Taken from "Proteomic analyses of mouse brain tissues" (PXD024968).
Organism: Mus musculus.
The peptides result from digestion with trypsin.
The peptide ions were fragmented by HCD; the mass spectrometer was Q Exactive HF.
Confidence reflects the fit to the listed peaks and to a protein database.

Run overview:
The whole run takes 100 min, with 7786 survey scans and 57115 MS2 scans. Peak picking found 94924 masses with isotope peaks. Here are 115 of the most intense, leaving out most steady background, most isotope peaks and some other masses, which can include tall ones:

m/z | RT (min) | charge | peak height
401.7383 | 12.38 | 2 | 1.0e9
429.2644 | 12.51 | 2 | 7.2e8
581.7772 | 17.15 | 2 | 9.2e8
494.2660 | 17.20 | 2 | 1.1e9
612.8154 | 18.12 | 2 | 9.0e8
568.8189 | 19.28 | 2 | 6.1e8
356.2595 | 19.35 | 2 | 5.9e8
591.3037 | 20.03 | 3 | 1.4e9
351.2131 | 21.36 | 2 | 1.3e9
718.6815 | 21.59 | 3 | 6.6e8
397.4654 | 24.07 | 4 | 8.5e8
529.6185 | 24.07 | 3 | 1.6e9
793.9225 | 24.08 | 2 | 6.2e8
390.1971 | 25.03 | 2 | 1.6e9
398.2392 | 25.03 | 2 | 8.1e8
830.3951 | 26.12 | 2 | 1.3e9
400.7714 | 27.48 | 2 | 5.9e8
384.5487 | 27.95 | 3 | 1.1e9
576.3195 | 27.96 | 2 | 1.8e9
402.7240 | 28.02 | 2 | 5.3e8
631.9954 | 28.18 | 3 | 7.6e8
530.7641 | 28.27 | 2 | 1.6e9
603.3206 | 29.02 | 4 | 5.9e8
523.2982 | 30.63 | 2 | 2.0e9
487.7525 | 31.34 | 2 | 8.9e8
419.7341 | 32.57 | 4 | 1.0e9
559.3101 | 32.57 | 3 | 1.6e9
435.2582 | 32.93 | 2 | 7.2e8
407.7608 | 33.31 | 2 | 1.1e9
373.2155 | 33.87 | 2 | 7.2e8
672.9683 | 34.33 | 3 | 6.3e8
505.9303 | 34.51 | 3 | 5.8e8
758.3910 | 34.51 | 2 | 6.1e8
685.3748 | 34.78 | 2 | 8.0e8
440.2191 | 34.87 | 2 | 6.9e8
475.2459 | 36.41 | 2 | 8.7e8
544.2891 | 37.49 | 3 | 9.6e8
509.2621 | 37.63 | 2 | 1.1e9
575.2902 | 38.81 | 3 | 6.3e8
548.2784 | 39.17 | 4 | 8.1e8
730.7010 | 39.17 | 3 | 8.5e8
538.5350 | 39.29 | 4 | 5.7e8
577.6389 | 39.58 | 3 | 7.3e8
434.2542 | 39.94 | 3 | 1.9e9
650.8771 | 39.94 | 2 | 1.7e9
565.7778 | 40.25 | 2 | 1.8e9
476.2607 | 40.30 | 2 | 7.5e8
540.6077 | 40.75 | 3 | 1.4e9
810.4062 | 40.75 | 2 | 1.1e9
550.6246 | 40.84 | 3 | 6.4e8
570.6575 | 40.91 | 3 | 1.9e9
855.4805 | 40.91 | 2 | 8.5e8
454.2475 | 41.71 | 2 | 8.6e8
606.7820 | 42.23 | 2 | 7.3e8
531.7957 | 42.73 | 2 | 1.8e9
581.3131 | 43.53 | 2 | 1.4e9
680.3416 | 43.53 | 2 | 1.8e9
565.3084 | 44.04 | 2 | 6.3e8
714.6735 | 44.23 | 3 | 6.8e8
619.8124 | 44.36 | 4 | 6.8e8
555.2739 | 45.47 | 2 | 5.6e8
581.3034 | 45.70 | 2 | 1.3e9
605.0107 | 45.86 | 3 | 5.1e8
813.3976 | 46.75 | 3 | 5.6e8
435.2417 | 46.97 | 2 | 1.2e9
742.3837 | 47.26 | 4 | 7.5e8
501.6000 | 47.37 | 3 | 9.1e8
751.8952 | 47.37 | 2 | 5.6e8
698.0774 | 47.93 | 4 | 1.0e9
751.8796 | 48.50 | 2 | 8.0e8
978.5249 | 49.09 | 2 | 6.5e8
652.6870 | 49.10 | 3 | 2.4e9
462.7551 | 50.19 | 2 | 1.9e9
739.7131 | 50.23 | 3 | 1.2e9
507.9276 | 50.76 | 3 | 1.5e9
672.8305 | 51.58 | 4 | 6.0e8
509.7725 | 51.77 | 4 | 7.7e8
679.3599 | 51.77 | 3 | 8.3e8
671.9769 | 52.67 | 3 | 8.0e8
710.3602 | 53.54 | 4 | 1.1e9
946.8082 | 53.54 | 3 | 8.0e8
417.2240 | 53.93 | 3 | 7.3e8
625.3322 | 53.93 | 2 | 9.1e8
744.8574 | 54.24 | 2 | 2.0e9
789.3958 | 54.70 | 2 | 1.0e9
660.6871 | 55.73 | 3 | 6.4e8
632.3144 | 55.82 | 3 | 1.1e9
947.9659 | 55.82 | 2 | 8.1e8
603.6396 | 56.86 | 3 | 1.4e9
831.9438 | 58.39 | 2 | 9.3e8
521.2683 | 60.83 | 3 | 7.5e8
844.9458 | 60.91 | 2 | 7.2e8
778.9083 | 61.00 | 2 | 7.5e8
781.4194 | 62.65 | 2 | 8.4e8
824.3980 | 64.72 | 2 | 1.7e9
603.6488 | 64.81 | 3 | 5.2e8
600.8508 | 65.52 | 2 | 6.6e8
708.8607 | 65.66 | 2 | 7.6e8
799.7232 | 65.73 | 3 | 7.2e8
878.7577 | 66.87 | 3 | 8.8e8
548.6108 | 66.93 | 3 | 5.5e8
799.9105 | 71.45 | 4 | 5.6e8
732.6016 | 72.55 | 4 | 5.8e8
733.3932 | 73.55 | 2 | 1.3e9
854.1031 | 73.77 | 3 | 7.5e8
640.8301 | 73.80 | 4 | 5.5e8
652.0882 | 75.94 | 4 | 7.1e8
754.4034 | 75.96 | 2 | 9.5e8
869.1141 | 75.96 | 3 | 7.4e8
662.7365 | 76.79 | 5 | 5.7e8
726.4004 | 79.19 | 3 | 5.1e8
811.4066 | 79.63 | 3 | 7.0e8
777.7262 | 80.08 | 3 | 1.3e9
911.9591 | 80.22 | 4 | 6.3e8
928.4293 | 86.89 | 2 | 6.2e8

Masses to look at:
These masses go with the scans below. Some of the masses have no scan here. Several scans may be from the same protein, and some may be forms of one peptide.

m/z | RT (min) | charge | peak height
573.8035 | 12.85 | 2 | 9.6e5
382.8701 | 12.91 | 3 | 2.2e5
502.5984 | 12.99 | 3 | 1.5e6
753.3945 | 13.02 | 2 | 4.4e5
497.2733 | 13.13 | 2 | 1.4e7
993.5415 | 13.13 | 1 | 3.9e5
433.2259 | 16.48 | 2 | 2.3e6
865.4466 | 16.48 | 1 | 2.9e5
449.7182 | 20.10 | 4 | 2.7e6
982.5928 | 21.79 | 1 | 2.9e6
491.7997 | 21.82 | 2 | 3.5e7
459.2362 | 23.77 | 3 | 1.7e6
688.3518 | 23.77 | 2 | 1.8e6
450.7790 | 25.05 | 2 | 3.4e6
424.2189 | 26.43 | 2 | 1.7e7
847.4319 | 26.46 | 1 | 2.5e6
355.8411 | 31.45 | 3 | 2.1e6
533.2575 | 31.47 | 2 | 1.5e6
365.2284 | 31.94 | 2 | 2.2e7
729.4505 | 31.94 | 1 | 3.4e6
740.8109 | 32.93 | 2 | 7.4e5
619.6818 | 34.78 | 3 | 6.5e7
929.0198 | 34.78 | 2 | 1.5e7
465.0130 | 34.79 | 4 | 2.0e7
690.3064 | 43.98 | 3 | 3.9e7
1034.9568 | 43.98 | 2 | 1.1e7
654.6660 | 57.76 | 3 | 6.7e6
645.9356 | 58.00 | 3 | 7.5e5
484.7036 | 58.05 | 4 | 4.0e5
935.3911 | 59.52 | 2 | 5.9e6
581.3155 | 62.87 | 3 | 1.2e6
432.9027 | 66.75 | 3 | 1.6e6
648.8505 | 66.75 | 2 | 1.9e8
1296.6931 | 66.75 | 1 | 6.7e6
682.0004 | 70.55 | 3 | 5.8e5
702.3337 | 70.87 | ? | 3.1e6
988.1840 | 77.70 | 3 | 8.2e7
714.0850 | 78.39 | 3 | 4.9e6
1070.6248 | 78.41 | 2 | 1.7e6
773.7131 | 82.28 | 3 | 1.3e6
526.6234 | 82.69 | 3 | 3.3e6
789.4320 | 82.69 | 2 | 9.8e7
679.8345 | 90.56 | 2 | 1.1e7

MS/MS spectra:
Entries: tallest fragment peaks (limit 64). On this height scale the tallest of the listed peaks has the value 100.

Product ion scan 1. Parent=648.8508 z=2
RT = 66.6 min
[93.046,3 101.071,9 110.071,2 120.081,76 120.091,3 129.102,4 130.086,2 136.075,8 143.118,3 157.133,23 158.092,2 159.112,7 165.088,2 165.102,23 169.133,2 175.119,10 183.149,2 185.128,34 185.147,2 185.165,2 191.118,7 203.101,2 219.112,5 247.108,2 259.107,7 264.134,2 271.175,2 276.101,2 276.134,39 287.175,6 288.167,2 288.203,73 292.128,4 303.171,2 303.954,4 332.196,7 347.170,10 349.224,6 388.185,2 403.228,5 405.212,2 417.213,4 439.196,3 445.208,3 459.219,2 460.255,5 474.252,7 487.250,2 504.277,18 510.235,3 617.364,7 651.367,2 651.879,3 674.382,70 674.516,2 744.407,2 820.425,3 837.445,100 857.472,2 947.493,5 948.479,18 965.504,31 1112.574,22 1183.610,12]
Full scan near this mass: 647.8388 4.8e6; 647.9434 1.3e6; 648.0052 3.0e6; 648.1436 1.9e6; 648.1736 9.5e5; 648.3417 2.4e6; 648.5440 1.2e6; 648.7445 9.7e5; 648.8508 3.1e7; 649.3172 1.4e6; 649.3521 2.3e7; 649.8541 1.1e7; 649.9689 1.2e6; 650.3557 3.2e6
Peptide matches:
1) IAFQYGITDLR: 0.99
Fragment matches: y1 at 175.119, y2 at 288.203, y3 at 403.228, y4 at 504.277, y5 at 617.364, y6 at 674.382, y7 at 837.445, y8 at 965.504, y9 at 1112.574, y10 at 1183.610, b2 at 185.128, b3 at 332.196, b4 at 460.255, y1-NH3 at 158.092, y2-NH3 at 271.175, y4-NH3 at 487.250, y7-NH3 at 820.425, y8-H2O at 947.493, y8-NH3 at 948.479, y8-H2O^2+ at 474.252, a2 at 157.133, internal-AF-CO at 191.118, internal-AF at 219.112, internal-QY-CO at 264.134, internal-FQ at 276.134, internal-QY at 292.128, internal-AFQ at 347.170, internal-FQY at 439.196, internal-AFQY at 510.235, imm. Q at 101.071, imm. F at 120.081, imm. Y at 136.075

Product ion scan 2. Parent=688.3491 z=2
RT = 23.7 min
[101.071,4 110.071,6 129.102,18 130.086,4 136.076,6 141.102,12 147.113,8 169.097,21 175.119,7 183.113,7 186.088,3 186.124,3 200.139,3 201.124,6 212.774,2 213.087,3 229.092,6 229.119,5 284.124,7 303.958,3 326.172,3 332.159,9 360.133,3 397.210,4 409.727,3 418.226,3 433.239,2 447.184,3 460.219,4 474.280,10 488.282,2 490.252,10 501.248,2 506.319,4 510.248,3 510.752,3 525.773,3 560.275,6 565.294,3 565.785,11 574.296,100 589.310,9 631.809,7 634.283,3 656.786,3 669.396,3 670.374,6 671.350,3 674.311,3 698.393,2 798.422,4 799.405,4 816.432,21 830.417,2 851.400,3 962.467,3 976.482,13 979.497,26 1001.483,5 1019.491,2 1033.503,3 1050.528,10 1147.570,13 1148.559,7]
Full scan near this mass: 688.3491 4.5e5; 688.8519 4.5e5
Peptide matches:
1) LDPAYQVDRGNK: 0.99
Fragment matches: y1 at 147.113, y4 at 474.280, y5 at 589.310, y7 at 816.432, y8 at 979.497, y8^2+ at 490.252, y9 at 1050.528, y9^2+ at 525.773, y10 at 1147.570, y10^2+ at 574.296, y11^2+ at 631.809, b2 at 229.119, b3 at 326.172, b4 at 397.210, b5 at 560.275, y1-H2O at 129.102, y1-NH3 at 130.086, y6-H2O at 670.374, y6-NH3 at 671.350, y7-H2O at 798.422, y7-NH3 at 799.405, y8-NH3 at 962.467, y9-NH3 at 1033.503, y10-H2O^2+ at 565.294, y10-NH3^2+ at 565.785, a2 at 201.124, internal-PA-CO at 141.102, internal-PA at 169.097, internal-DP at 213.087, internal-DPA at 284.124, internal-PAY at 332.159, internal-DPAY at 447.184, internal-PAYQ at 460.219, internal-PAYQVD at 674.311, imm. Q at 101.071, imm. Y at 136.076

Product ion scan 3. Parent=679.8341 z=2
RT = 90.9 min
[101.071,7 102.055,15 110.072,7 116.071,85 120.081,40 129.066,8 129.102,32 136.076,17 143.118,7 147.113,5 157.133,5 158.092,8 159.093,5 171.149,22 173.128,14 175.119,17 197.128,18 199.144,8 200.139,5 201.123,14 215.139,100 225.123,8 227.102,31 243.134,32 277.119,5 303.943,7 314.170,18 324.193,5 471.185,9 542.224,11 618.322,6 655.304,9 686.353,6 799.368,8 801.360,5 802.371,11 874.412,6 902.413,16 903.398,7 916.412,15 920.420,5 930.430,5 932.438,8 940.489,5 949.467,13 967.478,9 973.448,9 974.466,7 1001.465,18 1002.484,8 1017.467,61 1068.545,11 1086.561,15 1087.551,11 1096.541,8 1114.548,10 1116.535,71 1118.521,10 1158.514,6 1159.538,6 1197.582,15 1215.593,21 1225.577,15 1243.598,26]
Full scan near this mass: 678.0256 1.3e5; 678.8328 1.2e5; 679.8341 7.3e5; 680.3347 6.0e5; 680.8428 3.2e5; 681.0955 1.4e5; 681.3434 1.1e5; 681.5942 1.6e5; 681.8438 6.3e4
Peptide matches: unassigned

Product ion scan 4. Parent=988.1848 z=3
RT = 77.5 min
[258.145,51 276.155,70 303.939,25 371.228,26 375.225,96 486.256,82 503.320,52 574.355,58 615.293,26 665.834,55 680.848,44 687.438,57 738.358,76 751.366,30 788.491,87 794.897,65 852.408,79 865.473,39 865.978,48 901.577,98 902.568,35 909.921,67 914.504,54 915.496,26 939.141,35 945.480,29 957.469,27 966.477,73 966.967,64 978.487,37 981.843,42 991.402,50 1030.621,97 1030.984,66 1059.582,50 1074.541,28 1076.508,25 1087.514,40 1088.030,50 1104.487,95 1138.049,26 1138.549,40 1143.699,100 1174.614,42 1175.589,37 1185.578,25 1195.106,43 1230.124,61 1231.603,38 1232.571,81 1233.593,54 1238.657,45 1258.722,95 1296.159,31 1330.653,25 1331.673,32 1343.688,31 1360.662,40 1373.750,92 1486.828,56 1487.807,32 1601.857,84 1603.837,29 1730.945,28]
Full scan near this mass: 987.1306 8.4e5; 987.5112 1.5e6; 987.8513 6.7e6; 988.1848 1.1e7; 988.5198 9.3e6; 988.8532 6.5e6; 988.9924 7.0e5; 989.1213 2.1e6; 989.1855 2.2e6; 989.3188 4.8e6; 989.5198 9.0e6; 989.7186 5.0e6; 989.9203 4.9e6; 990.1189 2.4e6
Peptide matches: no reliable match

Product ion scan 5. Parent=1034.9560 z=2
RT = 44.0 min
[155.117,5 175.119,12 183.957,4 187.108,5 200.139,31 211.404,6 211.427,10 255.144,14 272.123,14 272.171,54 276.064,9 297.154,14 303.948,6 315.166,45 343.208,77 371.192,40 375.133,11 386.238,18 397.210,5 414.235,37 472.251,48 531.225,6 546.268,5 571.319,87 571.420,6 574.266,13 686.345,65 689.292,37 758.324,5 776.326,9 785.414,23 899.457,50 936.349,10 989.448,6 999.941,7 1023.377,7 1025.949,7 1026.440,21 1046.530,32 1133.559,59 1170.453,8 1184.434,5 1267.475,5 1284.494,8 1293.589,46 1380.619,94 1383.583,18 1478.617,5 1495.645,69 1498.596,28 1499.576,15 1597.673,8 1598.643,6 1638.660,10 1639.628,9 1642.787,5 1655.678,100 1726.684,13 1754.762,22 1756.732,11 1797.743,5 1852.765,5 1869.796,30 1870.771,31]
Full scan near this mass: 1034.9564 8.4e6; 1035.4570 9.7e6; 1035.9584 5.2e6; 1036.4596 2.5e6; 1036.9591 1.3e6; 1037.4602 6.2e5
Peptide matches:
1) AKDVC[+57.0215]DSC[+57.0215]SFNVDVEAPR: 0.99
Fragment matches: y1 at 175.119, y2 at 272.171, y3 at 343.208, y4 at 472.251, y5 at 571.319, y6 at 686.345, y7 at 785.414, y8 at 899.457, y9 at 1046.530, y10 at 1133.559, y11 at 1293.589, y12 at 1380.619, y13 at 1495.645, y14 at 1655.678, y15 at 1754.762, b2 at 200.139, b3 at 315.166, b4 at 414.235, b5 at 574.266, b6 at 689.292, b7 at 776.326, b8 at 936.349, b9 at 1023.377, b10 at 1170.453, b11 at 1284.494, b13 at 1498.596, b14 at 1597.673, b16 at 1797.743, y2-NH3 at 255.144, y13-NH3 at 1478.617, y14-NH3 at 1638.660, b3-H2O at 297.154, b4-NH3 at 397.210, b11-NH3 at 1267.475, a4 at 386.238, a5 at 546.268, precursor-H2O^2+ at 1025.949, precursor-NH3^2+ at 1026.440, internal-C[+57.0215]D at 276.064, internal-DVC[+57.0215] at 375.133

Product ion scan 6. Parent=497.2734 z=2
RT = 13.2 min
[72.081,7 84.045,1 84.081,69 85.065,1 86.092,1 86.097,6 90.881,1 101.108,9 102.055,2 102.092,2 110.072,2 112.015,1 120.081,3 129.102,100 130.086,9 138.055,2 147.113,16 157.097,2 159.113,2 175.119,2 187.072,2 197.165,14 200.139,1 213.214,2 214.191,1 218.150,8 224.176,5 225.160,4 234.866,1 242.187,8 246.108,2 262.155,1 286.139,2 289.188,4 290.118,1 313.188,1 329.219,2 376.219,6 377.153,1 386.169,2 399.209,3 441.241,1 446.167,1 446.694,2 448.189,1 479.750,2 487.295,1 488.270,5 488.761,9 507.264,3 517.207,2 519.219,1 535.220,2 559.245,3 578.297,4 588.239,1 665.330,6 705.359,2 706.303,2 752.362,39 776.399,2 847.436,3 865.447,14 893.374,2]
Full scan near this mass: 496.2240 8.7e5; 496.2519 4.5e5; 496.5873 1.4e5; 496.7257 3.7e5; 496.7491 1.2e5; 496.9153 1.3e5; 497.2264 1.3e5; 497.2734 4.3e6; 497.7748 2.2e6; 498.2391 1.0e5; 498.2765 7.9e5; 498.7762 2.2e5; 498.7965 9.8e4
Peptide matches:
1) KLSSAMSAAK: 0.99
Fragment matches: y1 at 147.113, y2 at 218.150, y3 at 289.188, y4 at 376.219, y5 at 507.264, y6 at 578.297, y7 at 665.330, y8 at 752.362, y9 at 865.447, b2 at 242.187, b3 at 329.219, b7 at 705.359, b8 at 776.399, b9 at 847.436, y1-H2O at 129.102, y1-NH3 at 130.086, y2-H2O at 200.139, b2-H2O at 224.176, b2-NH3 at 225.160, a1 at 101.108, a2 at 214.191, precursor-H2O^2+ at 488.270, precursor-NH3^2+ at 488.761, internal-SSA at 246.108, internal-SAM at 290.118, imm. K-NH3 at 84.081, imm. L/I at 86.097

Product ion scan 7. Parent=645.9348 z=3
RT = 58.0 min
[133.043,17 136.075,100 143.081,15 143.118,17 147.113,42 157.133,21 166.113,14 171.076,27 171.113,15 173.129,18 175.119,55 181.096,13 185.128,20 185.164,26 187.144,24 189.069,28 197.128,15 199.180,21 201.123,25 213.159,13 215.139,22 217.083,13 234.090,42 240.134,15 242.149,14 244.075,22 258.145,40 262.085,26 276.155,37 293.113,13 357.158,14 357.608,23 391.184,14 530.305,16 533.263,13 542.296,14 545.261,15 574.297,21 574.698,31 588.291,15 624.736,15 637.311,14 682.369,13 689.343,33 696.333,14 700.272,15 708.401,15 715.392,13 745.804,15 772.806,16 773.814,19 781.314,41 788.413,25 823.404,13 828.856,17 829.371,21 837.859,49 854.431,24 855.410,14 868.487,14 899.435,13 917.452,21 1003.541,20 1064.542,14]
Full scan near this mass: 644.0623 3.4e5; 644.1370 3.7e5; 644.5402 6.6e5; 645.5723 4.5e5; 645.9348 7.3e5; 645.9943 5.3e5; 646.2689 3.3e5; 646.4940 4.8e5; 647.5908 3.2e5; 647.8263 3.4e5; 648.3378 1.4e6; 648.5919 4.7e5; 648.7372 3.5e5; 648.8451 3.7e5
Peptide matches:
1) C[+57.0215]TLADDAAYEVAVQDEK and a calcium ion in place of two protons (+37.947 Da), position not fixed by the fragments: 0.90
Fragment matches: y1 at 147.113, y2 at 276.155, y3 at 391.184, y6 at 689.343, y7 at 788.413, y8 at 917.452, y13^2+ at 745.804, y14^2+ at 781.314, y15^2+ at 837.859, b2 at 262.085, y2-H2O at 258.145, y8-H2O at 899.435, y14-NH3^2+ at 772.806, y15-H2O^2+ at 828.856, b2-H2O at 244.075, b3-H2O at 357.158, a1 at 133.043, a2 at 234.090, internal-AA at 143.081, internal-VA-CO at 143.118, internal-LA-CO at 157.133, internal-VA at 171.113, internal-LA at 185.128, internal-TL-CO at 187.144, internal-TL-H2O at 197.128, internal-TL at 215.139, internal-YE at 293.113, imm. Y at 136.075

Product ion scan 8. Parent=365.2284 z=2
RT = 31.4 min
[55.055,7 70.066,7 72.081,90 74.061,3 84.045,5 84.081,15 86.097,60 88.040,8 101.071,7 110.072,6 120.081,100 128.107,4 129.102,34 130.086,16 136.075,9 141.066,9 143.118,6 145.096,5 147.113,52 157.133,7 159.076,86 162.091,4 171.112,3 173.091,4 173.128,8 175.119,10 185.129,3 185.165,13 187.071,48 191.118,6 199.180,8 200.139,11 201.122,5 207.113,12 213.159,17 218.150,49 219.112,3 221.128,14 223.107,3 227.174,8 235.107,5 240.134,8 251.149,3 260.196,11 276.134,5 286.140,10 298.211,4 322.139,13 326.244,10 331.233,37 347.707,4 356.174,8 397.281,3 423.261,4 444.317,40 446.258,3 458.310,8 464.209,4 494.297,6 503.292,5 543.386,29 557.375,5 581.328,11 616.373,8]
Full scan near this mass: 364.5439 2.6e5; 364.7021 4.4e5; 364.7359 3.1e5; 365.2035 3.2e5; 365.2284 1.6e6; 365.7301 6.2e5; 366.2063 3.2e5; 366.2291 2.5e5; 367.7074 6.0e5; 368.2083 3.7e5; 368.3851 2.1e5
Peptide matches:
1) DAVILAK: 0.99
Fragment matches: y1 at 147.113, y2 at 218.150, y3 at 331.233, y4 at 444.317, y5 at 543.386, b2 at 187.071, b3 at 286.140, y1-H2O at 129.102, y1-NH3 at 130.086, y2-H2O at 200.139, y2-NH3 at 201.122, b5-H2O at 494.297, a1 at 88.040, a2 at 159.076, internal-AV-CO at 143.118, internal-LA-CO at 157.133, internal-AV at 171.112, internal-LA at 185.129, internal-VI-CO at 185.165, internal-IL-CO at 199.180, internal-VI at 213.159, internal-IL at 227.174, internal-ILA at 298.211, internal-VIL at 326.244, internal-AVIL at 397.281, imm. V at 72.081, imm. K-NH3 at 84.081, imm. L/I at 86.097

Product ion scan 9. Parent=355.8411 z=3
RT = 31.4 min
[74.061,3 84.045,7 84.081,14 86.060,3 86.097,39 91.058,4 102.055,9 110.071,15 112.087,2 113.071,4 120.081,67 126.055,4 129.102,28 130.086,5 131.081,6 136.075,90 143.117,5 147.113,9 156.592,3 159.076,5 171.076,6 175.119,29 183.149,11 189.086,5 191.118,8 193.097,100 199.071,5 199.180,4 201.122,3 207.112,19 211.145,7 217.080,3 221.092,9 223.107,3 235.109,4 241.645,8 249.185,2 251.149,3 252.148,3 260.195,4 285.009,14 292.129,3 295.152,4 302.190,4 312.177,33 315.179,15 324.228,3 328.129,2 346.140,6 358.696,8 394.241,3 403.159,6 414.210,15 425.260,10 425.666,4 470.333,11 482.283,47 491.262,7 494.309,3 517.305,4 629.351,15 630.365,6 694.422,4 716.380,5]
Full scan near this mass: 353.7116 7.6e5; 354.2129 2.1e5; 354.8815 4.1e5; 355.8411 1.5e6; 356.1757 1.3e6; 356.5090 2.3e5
Peptide matches:
1) GYESFGIHR: 0.99
Fragment matches: y1 at 175.119, y2 at 312.177, y2^2+ at 156.592, y3 at 425.260, y4 at 482.283, y4^2+ at 241.645, y5 at 629.351, y5^2+ at 315.179, y6 at 716.380, y6^2+ at 358.696, b2 at 221.092, y2-NH3 at 295.152, y7-H2O^2+ at 414.210, a2 at 193.097, internal-ES-CO at 189.086, internal-ES-H2O at 199.071, internal-SF-CO at 207.112, internal-ES at 217.080, internal-SF at 235.109, internal-IH at 251.149, internal-SFG at 292.129, imm. E-H2O at 84.045, imm. L/I at 86.097, imm. E at 102.055, imm. H at 110.071, imm. R-NH3 at 112.087, imm. F at 120.081, imm. Y at 136.075

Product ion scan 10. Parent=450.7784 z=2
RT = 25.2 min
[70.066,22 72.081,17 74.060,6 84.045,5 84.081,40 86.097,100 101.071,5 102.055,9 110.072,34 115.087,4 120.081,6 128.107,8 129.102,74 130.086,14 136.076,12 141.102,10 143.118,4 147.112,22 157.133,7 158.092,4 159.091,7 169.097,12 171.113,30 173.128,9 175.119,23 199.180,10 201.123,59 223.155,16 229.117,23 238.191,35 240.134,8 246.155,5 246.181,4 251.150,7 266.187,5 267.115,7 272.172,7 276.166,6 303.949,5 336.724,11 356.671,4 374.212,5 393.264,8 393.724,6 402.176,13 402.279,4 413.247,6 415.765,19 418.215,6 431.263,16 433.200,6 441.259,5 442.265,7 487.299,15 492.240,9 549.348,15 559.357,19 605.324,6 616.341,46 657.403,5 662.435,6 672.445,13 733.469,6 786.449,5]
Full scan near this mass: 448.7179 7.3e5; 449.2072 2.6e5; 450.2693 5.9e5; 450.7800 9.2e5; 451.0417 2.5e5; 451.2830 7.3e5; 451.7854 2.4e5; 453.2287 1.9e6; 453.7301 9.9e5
Peptide matches:
1) DLLKANVK: 0.99
Fragment matches: y1 at 147.112, y2 at 246.181, y4 at 431.263, y5 at 559.357, y6 at 672.445, y6^2+ at 336.724, y7^2+ at 393.264, b2 at 229.117, y1-H2O at 129.102, y1-NH3 at 130.086, y4-H2O at 413.247, a2 at 201.123, precursor-NH3^2+ at 442.265, imm. V at 72.081, imm. K-NH3 at 84.081, imm. L/I at 86.097
Probable second peptide in the scan: APAIFVKR (2+, m/z 451.28): b2 at 169.097, y1 at 175.119, b3 at 240.134, y3 at 402.279, y4 at 549.348, y5 at 662.435, y6 at 733.469

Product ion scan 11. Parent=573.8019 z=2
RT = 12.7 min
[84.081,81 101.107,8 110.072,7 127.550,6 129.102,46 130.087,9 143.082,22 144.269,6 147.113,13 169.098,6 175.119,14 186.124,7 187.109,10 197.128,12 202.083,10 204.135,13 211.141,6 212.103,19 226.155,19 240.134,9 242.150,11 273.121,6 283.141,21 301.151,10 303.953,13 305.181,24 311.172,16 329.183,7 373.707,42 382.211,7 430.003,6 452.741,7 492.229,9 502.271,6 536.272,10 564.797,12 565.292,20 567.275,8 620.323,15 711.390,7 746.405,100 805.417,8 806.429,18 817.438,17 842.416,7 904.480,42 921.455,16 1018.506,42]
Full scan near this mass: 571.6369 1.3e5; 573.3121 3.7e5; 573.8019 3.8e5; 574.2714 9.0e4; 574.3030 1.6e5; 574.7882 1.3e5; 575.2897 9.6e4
Peptide matches:
1) KPDSVSVETGK: 0.99
Fragment matches: y1 at 147.113, y2 at 204.135, y3 at 305.181, y6 at 620.323, y8 at 806.429, y9 at 921.455, y10 at 1018.506, b2 at 226.155, b8 at 842.416, y1-H2O at 129.102, y1-NH3 at 130.087, y2-H2O at 186.124, y2-NH3 at 187.109, b10-NH3^2+ at 492.229, a1 at 101.107, precursor-H2O^2+ at 564.797, precursor-NH3^2+ at 565.292, imm. K-NH3 at 84.081
Probable second peptide in the scan: AAVSAPLSHHR (2+, m/z 573.31): b2 at 143.082, y1 at 175.119, b3 at 242.150, b4 at 329.183, y4 at 536.272, y6 at 746.405, y7 at 817.438, y8 at 904.480

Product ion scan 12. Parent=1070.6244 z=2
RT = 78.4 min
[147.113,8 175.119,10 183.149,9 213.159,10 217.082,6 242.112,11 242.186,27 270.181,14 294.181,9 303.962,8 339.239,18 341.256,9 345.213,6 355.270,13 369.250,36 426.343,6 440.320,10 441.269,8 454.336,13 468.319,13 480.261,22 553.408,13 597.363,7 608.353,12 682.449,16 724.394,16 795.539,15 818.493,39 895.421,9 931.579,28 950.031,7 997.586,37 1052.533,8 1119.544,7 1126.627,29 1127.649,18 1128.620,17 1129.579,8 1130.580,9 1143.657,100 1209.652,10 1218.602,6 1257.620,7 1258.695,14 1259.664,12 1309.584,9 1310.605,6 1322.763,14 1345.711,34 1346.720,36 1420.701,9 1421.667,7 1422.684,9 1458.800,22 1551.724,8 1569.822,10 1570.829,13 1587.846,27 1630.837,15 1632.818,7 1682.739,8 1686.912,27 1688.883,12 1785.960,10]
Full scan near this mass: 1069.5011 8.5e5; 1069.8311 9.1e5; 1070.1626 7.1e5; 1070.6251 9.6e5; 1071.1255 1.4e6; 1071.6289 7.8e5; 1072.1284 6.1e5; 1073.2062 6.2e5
Peptide matches:
1) IKLVVEISDPDLPLKWFK: 0.99
Fragment matches: y1 at 147.113, y2 at 294.181, y3 at 480.261, y4 at 608.353, y6 at 818.493, y7 at 931.579, y9 at 1143.657, y10 at 1258.695, y11 at 1345.711, y12 at 1458.800, y13 at 1587.846, y14 at 1686.912, y15 at 1785.960, y16^2+ at 950.031, b2 at 242.186, b3 at 355.270, b4 at 454.336, b5 at 553.408, b6 at 682.449, b7 at 795.539, b9 at 997.586, b12 at 1322.763, y9-NH3 at 1126.627, y13-H2O at 1569.822, y13-NH3 at 1570.829, a4 at 426.343, internal-LV at 213.159, internal-PLK at 339.239, internal-KLV at 341.256, internal-KLVV at 440.320, internal-LVVE at 441.269, y11 isotope at 1346.720

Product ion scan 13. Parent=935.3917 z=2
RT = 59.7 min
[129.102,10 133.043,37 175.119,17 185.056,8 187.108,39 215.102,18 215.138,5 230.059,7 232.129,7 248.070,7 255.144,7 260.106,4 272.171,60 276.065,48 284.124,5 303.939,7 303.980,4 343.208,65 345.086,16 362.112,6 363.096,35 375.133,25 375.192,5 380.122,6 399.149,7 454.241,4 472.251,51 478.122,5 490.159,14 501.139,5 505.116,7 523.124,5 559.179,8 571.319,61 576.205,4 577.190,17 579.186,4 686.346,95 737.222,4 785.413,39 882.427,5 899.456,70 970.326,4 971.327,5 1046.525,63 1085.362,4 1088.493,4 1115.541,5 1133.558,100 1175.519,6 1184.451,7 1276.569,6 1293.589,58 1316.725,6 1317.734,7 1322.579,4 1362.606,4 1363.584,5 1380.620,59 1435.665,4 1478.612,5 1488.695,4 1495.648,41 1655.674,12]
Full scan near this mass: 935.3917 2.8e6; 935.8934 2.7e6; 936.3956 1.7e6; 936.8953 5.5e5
Relative to scan 5, this peptide measures about 199.13 Da lighter. Recurring here: that scan's y7, y8, y9, y10, y11, y12, y13 and y14. Moved by the same mass: that scan's b4 to 215.102 (b2 here), b5 to 375.133 (b3 here), b6 to 490.159 (b4 here), b7 to 577.190 (b5 here), b8 to 737.222 (b6 here).
Peptide matches:
1) DVC[+57.0215]DSC[+57.0215]SFNVDVEAPR: 0.99
Fragment matches: y1 at 175.119, y2 at 272.171, y3 at 343.208, y4 at 472.251, y5 at 571.319, y6 at 686.346, y7 at 785.413, y8 at 899.456, y9 at 1046.525, y10 at 1133.558, y11 at 1293.589, y12 at 1380.620, y13 at 1495.648, y14 at 1655.674, b2 at 215.102, b3 at 375.133, b4 at 490.159, b5 at 577.190, b6 at 737.222, b8 at 971.327, b9 at 1085.362, y2-NH3 at 255.144, y4-H2O at 454.241, y8-NH3 at 882.427, y10-H2O at 1115.541, y11-NH3 at 1276.569, y12-H2O at 1362.606, y12-NH3 at 1363.584, y13-NH3 at 1478.612, b5-H2O at 559.179, a2 at 187.108, internal-SC[+57.0215]-H2O at 230.059, internal-SC[+57.0215] at 248.070, internal-VC[+57.0215] at 260.106, internal-C[+57.0215]D at 276.065, internal-C[+57.0215]DS-H2O at 345.086, internal-C[+57.0215]DS at 363.096, internal-C[+57.0215]DSC[+57.0215] at 523.124, imm. C(cam) at 133.043

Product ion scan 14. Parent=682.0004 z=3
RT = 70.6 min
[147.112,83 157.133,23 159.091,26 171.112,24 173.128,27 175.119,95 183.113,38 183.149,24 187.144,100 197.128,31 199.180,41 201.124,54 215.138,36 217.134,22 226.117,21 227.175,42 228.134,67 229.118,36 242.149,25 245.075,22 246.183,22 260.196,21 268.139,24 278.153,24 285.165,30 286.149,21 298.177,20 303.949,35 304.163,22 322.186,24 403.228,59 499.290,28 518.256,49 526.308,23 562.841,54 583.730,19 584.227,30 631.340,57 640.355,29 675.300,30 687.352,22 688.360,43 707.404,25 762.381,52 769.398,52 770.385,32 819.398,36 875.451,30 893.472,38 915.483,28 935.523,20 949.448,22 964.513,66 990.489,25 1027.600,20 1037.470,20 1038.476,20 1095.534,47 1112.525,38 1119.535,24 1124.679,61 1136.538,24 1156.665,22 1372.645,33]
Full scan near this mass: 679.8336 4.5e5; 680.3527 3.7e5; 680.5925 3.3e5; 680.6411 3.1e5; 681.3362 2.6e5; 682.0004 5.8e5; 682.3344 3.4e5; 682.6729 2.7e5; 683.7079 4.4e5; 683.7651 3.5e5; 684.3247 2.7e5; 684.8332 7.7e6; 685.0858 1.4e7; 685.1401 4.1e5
Peptide matches:
1) LNMEAINYMAADGDFKIK: 0.90
Fragment matches: y1 at 147.112, y2 at 260.196, y6 at 707.404, y8 at 893.472, y9 at 964.513, y10 at 1095.534, y12 at 1372.645, b2 at 228.134, b8 at 949.448, y8-H2O at 875.451, y14-NH3^2+ at 770.385

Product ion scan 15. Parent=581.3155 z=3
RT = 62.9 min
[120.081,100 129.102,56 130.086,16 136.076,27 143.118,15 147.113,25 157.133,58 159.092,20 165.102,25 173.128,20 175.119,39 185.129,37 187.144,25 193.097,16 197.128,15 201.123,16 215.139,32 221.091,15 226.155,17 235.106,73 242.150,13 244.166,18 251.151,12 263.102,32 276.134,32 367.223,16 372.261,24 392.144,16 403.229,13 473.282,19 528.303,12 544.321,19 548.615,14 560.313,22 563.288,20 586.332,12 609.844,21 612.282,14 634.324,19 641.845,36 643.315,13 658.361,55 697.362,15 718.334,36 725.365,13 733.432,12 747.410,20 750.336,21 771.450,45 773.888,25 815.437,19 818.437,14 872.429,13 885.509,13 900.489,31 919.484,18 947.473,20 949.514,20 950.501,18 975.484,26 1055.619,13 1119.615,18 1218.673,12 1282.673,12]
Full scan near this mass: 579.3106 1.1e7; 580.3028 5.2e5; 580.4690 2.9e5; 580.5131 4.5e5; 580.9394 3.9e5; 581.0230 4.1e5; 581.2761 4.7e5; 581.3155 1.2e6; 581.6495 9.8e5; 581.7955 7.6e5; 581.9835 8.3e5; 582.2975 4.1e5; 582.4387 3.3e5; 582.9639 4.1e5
Compared with scan 1, the neutral mass is about 445.24 Da heavier. Recurring here: that scan's b2. Moved by the same mass: scan 1's y2 to 733.432 (y6 here), y4 to 949.514 (y8 here), y6 to 1119.615 (y10 here), y7 to 1282.673 (y11 here).
Peptide matches:
1) IAFQYGITDLRGM[+15.9949]LK: 0.90
Fragment matches: y1 at 147.113, y6 at 733.432, y6^2+ at 367.223, y8 at 949.514, y10 at 1119.615, y10^2+ at 560.313, y11 at 1282.673, y11^2+ at 641.845, b2 at 185.129, y1-H2O at 129.102, y1-NH3 at 130.086, y8-CH4SO at 885.509, y10-CH4SO at 1055.619, y11-CH4SO^2+ at 609.844, y12-NH3^2+ at 697.362, a2 at 157.133, imm. F at 120.081, imm. Y at 136.076
Probable second peptide in the scan: DFELNALNAR (2+, m/z 581.80): y1 at 175.119, b2 at 263.102, b3 at 392.144, y4 at 473.282, y5 at 544.321, y6 at 658.361, y7 at 771.450, y8 at 900.489

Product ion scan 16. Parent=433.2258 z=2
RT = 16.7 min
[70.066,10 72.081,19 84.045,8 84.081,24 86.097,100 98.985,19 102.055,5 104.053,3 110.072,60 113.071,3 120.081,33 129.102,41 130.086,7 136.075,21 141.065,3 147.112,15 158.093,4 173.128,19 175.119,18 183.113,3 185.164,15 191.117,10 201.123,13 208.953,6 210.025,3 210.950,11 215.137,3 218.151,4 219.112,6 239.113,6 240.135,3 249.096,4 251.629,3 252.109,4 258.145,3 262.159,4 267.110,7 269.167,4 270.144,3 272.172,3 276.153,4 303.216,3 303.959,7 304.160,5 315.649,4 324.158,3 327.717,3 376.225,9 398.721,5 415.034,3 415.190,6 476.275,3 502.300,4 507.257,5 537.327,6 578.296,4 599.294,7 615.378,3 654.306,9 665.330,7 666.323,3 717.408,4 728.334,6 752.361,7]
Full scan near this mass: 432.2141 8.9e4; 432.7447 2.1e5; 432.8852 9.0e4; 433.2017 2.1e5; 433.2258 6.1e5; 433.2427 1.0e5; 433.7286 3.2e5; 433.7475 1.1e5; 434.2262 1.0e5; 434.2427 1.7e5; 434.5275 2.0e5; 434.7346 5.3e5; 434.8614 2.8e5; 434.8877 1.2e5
Against scan 6, the neutral mass is about 128.10 Da lighter. Recurring here: that scan's y1, y2, y4, y5, y6, y7 and y8. Shifted by that mass: scan 6's b3 to 201.123 (b2 here).
Peptide matches:
1) LSSAMSAAK: 0.99
Fragment matches: y1 at 147.112, y2 at 218.151, y4 at 376.225, y5 at 507.257, y6 at 578.296, y7 at 665.330, y8 at 752.361, b2 at 201.123, y1-H2O at 129.102, y1-NH3 at 130.086, y7-H2O^2+ at 324.158, b2-H2O at 183.113, b3-H2O at 270.144, a2 at 173.128, imm. K-NH3 at 84.081, imm. L/I at 86.097, imm. M at 104.053

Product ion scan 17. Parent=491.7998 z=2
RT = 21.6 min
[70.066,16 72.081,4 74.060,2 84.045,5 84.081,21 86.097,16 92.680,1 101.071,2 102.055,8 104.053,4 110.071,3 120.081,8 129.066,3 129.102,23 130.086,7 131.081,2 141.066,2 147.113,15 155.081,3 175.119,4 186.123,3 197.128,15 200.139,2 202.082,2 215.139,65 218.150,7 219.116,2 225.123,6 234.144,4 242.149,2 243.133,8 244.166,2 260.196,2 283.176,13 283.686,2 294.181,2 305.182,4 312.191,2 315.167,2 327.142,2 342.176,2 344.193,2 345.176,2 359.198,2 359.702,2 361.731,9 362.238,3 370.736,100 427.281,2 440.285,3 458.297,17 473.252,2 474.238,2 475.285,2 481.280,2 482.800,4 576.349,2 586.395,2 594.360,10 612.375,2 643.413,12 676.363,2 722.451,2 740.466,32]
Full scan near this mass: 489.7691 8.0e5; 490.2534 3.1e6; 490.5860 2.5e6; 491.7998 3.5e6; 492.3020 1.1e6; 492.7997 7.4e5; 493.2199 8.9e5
Peptide matches:
1) ELPGKPTIK: 0.99
Fragment matches: y1 at 147.113, y2 at 260.196, y4 at 458.297, y5 at 586.395, y6 at 643.413, y7 at 740.466, y7^2+ at 370.736, y8^2+ at 427.281, b2 at 243.133, y1-H2O at 129.102, y1-NH3 at 130.086, y4-H2O at 440.285, y7-H2O at 722.451, y7-H2O^2+ at 361.731, b2-H2O at 225.123, a1 at 102.055, a2 at 215.139, a3 at 312.191, precursor-H2O^2+ at 482.800, internal-PG at 155.081, internal-GK at 186.123, internal-PGK at 283.176, internal-PGKPT at 481.280, internal-PGKPTI at 594.360, imm. P at 70.066, imm. T at 74.060, imm. E-H2O at 84.045, imm. K-NH3 at 84.081, imm. L/I at 86.097

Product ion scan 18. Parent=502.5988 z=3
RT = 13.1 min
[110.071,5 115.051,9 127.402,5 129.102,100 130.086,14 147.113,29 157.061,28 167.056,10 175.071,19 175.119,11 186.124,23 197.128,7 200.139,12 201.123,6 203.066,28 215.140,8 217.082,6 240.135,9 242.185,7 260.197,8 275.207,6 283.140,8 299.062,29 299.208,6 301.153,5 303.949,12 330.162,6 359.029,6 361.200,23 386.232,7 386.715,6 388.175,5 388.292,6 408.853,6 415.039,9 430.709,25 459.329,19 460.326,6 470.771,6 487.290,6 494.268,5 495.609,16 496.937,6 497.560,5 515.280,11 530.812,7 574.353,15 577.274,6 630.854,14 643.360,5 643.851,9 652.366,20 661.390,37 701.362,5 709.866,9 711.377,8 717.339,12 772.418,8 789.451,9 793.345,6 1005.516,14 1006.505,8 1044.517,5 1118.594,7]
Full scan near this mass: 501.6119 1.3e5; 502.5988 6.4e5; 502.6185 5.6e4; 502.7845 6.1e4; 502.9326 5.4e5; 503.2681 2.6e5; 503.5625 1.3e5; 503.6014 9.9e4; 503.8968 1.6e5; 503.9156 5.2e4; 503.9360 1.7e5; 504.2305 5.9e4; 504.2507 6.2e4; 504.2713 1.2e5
Peptide matches:
1) SDGKISEQSDAKLK: 0.99
Fragment matches: y1 at 147.113, y2 at 260.197, y3 at 388.292, y4 at 459.329, y5 at 574.353, y6 at 661.390, y7 at 789.451, y9 at 1005.516, y10 at 1118.594, y12^2+ at 652.366, y13^2+ at 709.866, b2 at 203.066, b4 at 388.175, b7 at 717.339, y1-H2O at 129.102, y1-NH3 at 130.086, y2-H2O at 242.185, y7-NH3 at 772.418, y7-NH3^2+ at 386.715, y9-H2O^2+ at 494.268, y12-H2O^2+ at 643.360, y12-NH3^2+ at 643.851, y13-NH3^2+ at 701.362, a2 at 175.071, internal-GKI at 299.208, internal-DGK at 301.153

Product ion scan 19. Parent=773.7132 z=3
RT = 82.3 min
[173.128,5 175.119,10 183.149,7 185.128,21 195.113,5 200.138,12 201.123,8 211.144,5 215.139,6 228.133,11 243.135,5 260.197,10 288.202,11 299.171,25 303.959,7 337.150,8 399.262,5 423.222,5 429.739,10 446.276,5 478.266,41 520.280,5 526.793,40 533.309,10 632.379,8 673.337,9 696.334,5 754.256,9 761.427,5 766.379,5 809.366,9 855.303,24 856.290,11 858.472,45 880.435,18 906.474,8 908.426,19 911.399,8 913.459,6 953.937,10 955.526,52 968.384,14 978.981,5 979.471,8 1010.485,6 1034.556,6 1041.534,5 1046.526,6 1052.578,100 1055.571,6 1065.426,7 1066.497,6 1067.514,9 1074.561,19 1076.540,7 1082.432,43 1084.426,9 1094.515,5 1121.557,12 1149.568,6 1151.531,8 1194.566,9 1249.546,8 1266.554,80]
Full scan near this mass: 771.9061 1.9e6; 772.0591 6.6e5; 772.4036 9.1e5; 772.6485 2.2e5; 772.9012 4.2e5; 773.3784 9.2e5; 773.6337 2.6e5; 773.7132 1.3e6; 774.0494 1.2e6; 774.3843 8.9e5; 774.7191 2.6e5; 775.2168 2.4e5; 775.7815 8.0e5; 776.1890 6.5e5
Peptide matches: no peptide assigned

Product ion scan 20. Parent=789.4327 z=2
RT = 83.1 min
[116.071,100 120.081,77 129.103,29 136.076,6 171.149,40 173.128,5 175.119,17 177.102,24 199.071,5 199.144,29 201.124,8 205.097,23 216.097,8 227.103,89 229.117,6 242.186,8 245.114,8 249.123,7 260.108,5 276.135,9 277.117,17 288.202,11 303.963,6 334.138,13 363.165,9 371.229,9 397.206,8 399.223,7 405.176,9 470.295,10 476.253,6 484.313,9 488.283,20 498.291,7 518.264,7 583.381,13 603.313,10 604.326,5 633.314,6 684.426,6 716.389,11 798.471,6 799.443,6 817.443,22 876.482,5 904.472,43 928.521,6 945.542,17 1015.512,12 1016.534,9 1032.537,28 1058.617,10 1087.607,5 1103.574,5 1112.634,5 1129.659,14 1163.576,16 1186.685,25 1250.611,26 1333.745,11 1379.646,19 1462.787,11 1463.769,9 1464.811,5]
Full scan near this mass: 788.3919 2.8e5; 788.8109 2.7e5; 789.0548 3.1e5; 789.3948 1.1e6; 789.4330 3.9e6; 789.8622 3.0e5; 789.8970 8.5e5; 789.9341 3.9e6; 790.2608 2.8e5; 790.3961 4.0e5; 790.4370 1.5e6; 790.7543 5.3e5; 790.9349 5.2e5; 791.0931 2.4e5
Peptide matches:
1) LKEIVTNFLAGFEP: 0.99
Fragment matches: y1 at 116.071, y2 at 245.114, y6 at 633.314, b2 at 242.186, b3 at 371.229, b4 at 484.313, b5 at 583.381, b6 at 684.426, b7 at 798.471, b8 at 945.542, b9 at 1058.617, b10 at 1129.659, b11 at 1186.685, b12 at 1333.745, b13 at 1462.787, y2-H2O at 227.103, b8-NH3 at 928.521, b10-NH3 at 1112.634, internal-VT-CO at 173.128, internal-GF-CO at 177.102, internal-VT at 201.124, internal-GF at 205.097, internal-TN at 216.097, internal-FE-CO at 249.123, internal-AGF at 276.135, internal-FE at 277.117, internal-GFE at 334.138, internal-TNF at 363.165, internal-AGFE at 405.176, internal-KEIV at 470.295, internal-TNFL at 476.253, imm. F at 120.081
Probable second peptide in the scan: VVESMQSTLDAEIR (2+, m/z 789.39): y1 at 175.119, b2 at 199.144, y2 at 288.202, y4 at 488.283, y5 at 603.313, y6 at 716.389, y7 at 817.443, y8 at 904.472, y9 at 1032.537, y10 at 1163.576, y11 at 1250.611, y12 at 1379.646

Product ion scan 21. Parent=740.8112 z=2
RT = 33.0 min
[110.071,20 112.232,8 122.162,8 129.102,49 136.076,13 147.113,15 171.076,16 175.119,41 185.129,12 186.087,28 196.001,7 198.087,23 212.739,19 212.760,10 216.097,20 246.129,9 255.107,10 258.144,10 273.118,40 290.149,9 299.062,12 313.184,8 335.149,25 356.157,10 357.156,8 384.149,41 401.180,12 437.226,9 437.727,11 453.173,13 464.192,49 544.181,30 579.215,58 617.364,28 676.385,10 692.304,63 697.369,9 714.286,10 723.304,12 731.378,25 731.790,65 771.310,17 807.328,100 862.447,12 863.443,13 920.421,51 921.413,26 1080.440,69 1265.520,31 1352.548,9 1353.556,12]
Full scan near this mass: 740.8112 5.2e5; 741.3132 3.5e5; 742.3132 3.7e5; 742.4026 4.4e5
Peptide matches:
1) QSGQC[+57.0215]LDIDEC[+57.0215]R: 0.99
Fragment matches: y1 at 175.119, y2 at 335.149, y3 at 464.192, y4 at 579.215, y5 at 692.304, y6 at 807.328, y7 at 920.421, y8 at 1080.440, y10 at 1265.520, y11 at 1352.548, b2 at 216.097, b3 at 273.118, b4 at 401.180, b2-H2O at 198.087, b3-H2O at 255.107, b4-NH3 at 384.149, b5-NH3 at 544.181, b7-H2O at 771.310, internal-GQ at 186.087, y11 isotope at 1353.556

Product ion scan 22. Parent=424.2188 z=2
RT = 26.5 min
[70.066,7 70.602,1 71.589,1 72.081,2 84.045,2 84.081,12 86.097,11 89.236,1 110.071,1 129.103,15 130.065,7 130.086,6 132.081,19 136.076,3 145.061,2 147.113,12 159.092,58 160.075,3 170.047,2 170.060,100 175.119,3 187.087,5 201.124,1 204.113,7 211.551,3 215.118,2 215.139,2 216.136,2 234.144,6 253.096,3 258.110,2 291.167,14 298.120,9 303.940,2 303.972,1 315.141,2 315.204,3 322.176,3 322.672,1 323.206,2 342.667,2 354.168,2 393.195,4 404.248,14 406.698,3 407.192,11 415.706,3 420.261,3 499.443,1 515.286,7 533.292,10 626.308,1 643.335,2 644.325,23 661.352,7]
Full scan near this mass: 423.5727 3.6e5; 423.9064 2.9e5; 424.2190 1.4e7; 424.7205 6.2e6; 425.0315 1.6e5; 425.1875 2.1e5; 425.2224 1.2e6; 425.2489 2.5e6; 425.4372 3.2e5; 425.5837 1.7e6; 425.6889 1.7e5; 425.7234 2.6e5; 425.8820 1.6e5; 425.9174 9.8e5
Peptide matches:
1) WQELGSK: 0.99
Fragment matches: y1 at 147.113, y2 at 234.144, y3 at 291.167, y4 at 404.248, y5 at 533.292, y6 at 661.352, b2 at 315.141, y1-H2O at 129.103, y1-NH3 at 130.086, y2-H2O at 216.136, y5-H2O at 515.286, y6-H2O at 643.335, y6-NH3 at 644.325, y6-H2O^2+ at 322.176, b2-NH3 at 298.120, precursor-NH3^2+ at 415.706, internal-GS at 145.061, imm. E-H2O at 84.045, imm. K-NH3 at 84.081, imm. L/I at 86.097, imm. W at 159.092

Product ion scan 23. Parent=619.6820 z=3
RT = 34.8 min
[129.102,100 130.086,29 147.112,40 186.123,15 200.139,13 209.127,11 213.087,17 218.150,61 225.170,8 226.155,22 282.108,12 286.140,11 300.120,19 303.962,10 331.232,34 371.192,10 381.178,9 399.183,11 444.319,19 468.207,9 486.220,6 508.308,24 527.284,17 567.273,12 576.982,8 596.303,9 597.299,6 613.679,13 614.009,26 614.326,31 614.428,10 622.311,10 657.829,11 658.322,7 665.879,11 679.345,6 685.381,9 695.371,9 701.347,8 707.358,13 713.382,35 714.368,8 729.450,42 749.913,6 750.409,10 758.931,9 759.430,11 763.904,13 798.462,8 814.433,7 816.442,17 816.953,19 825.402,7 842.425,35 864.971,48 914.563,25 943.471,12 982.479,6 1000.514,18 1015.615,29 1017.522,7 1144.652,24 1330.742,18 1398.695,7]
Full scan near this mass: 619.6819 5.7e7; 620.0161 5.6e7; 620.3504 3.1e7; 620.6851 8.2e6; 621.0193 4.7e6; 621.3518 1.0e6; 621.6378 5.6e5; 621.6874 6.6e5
Relative to scan 11, this peptide measures about 710.43 Da heavier. The peaks in common include scan 11's b2, b8 and y1. Shifted by that mass: that scan's y2 to 914.563 (y9 here), y3 to 1015.615 (y10 here), y6 to 1330.742 (y13 here).
Peptide matches:
1) KPDSVSVETGKDAVILAK: 0.99
Fragment matches: y1 at 147.112, y2 at 218.150, y3 at 331.232, y4 at 444.319, y6 at 614.428, y7 at 729.450, y9 at 914.563, y10 at 1015.615, y10^2+ at 508.308, y11 at 1144.652, y13 at 1330.742, y13^2+ at 665.879, y15^2+ at 758.931, y16^2+ at 816.442, y17^2+ at 864.971, y17^3+ at 576.982, b2 at 226.155, b5 at 527.284, b7 at 713.382, b8 at 842.425, b9 at 943.471, b12^2+ at 622.311, b13^2+ at 657.829, b14^2+ at 707.358, b15^2+ at 763.904, y1-H2O at 129.102, y1-NH3 at 130.086, y2-H2O at 200.139, y15-NH3^2+ at 750.409, b2-NH3 at 209.127, b6-H2O at 596.303, b7-H2O at 695.371, b8-NH3 at 825.402, b10-H2O at 982.479, a8 at 814.433, precursor-H2O^3+ at 613.679, precursor-NH3^3+ at 614.009, internal-GK at 186.123, internal-PD at 213.087, internal-PDS-H2O at 282.108, internal-DAV at 286.140, internal-PDS at 300.120, internal-PDSV at 399.183, internal-PDSVS at 486.220, y15^2+ isotope at 759.430

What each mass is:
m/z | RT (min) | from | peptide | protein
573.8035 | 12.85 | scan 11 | KPDSVSVETGK | Mybpc2
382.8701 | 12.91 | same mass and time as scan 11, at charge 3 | KPDSVSVETGK | Mybpc2
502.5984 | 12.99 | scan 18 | SDGKISEQSDAKLK | Atp5f1a
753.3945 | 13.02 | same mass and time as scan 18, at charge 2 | SDGKISEQSDAKLK | Atp5f1a
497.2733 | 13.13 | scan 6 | KLSSAMSAAK | Mdh1
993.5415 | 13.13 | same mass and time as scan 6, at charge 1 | KLSSAMSAAK | Mdh1
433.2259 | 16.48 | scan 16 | LSSAMSAAK | Mdh1
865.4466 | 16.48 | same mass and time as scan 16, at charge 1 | LSSAMSAAK | Mdh1
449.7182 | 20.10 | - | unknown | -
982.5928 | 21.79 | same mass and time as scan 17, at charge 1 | ELPGKPTIK | Mybpc2
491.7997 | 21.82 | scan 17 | ELPGKPTIK | Mybpc2
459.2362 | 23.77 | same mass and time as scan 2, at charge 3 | LDPAYQVDRGNK | Mybpc2
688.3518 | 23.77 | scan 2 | LDPAYQVDRGNK | Mybpc2
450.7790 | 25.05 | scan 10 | DLLKANVK | Mdh1
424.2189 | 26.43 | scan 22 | WQELGSK | Mybpc2
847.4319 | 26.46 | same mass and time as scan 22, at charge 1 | WQELGSK | Mybpc2
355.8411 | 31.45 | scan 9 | GYESFGIHR | Gbe1
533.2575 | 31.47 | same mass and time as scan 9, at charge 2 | GYESFGIHR | Gbe1
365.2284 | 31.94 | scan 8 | DAVILAK | Mybpc2
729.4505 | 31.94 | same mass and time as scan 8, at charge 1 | DAVILAK | Mybpc2
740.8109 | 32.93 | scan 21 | QSGQC[+57.0215]LDIDEC[+57.0215]R | Fbln5
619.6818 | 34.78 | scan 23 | KPDSVSVETGKDAVILAK | Mybpc2
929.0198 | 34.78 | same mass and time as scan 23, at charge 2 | KPDSVSVETGKDAVILAK | Mybpc2
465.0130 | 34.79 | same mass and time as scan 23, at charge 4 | KPDSVSVETGKDAVILAK | Mybpc2
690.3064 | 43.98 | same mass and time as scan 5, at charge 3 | AKDVC[+57.0215]DSC[+57.0215]SFNVDVEAPR | Mybpc2
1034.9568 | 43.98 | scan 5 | AKDVC[+57.0215]DSC[+57.0215]SFNVDVEAPR | Mybpc2
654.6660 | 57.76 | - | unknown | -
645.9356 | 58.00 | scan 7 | C[+57.0215]TLADDAAYEVAVQDEK with a calcium ion in place of two protons (+37.947 Da); the site is not settled | Mybpc2
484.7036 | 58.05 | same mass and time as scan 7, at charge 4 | C[+57.0215]TLADDAAYEVAVQDEK, carrying a calcium ion in place of two protons (+37.947 Da) at an undetermined site | Mybpc2
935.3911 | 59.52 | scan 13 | DVC[+57.0215]DSC[+57.0215]SFNVDVEAPR | Mybpc2
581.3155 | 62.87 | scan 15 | IAFQYGITDLRGM[+15.9949]LK | Mybpc2
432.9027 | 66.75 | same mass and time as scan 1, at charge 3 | IAFQYGITDLR | Mybpc2
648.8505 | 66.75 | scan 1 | IAFQYGITDLR | Mybpc2
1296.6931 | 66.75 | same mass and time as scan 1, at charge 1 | IAFQYGITDLR | Mybpc2
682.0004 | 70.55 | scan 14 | LNMEAINYMAADGDFKIK | Lgals1
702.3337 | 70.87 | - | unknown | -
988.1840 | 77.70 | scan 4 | unknown | -
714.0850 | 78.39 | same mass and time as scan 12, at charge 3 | IKLVVEISDPDLPLKWFK | Mybpc2
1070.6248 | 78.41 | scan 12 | IKLVVEISDPDLPLKWFK | Mybpc2
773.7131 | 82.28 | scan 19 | unknown | -
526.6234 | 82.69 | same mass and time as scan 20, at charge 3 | LKEIVTNFLAGFEP | Atp5f1a
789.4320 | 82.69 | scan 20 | LKEIVTNFLAGFEP | Atp5f1a
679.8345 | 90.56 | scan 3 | unknown | -

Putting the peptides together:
- Scans 1, 2, 5, 7, 8, 11, 12, 13, 15, 17, 22 and 23: 12 peptides of Myosin-binding protein C, fast-type (Mybpc2, Q5XKE0). These scans cover residues 53-70, 75-83, 89-95, 136-153, 224-238, 257-286 and 313-329 of its 1136 residues.
- Scans 6, 10 and 16: 3 peptides of Malate dehydrogenase, cytoplasmic (Mdh1, P14152). These scans cover residues 100-107 and 239-248 of its 334 residues.
- Scans 18 and 20: 2 peptides of ATP synthase F(1) complex subunit alpha, mitochondrial (Atp5f1a, Q03265). These scans cover residues 528-553 of its 553 residues.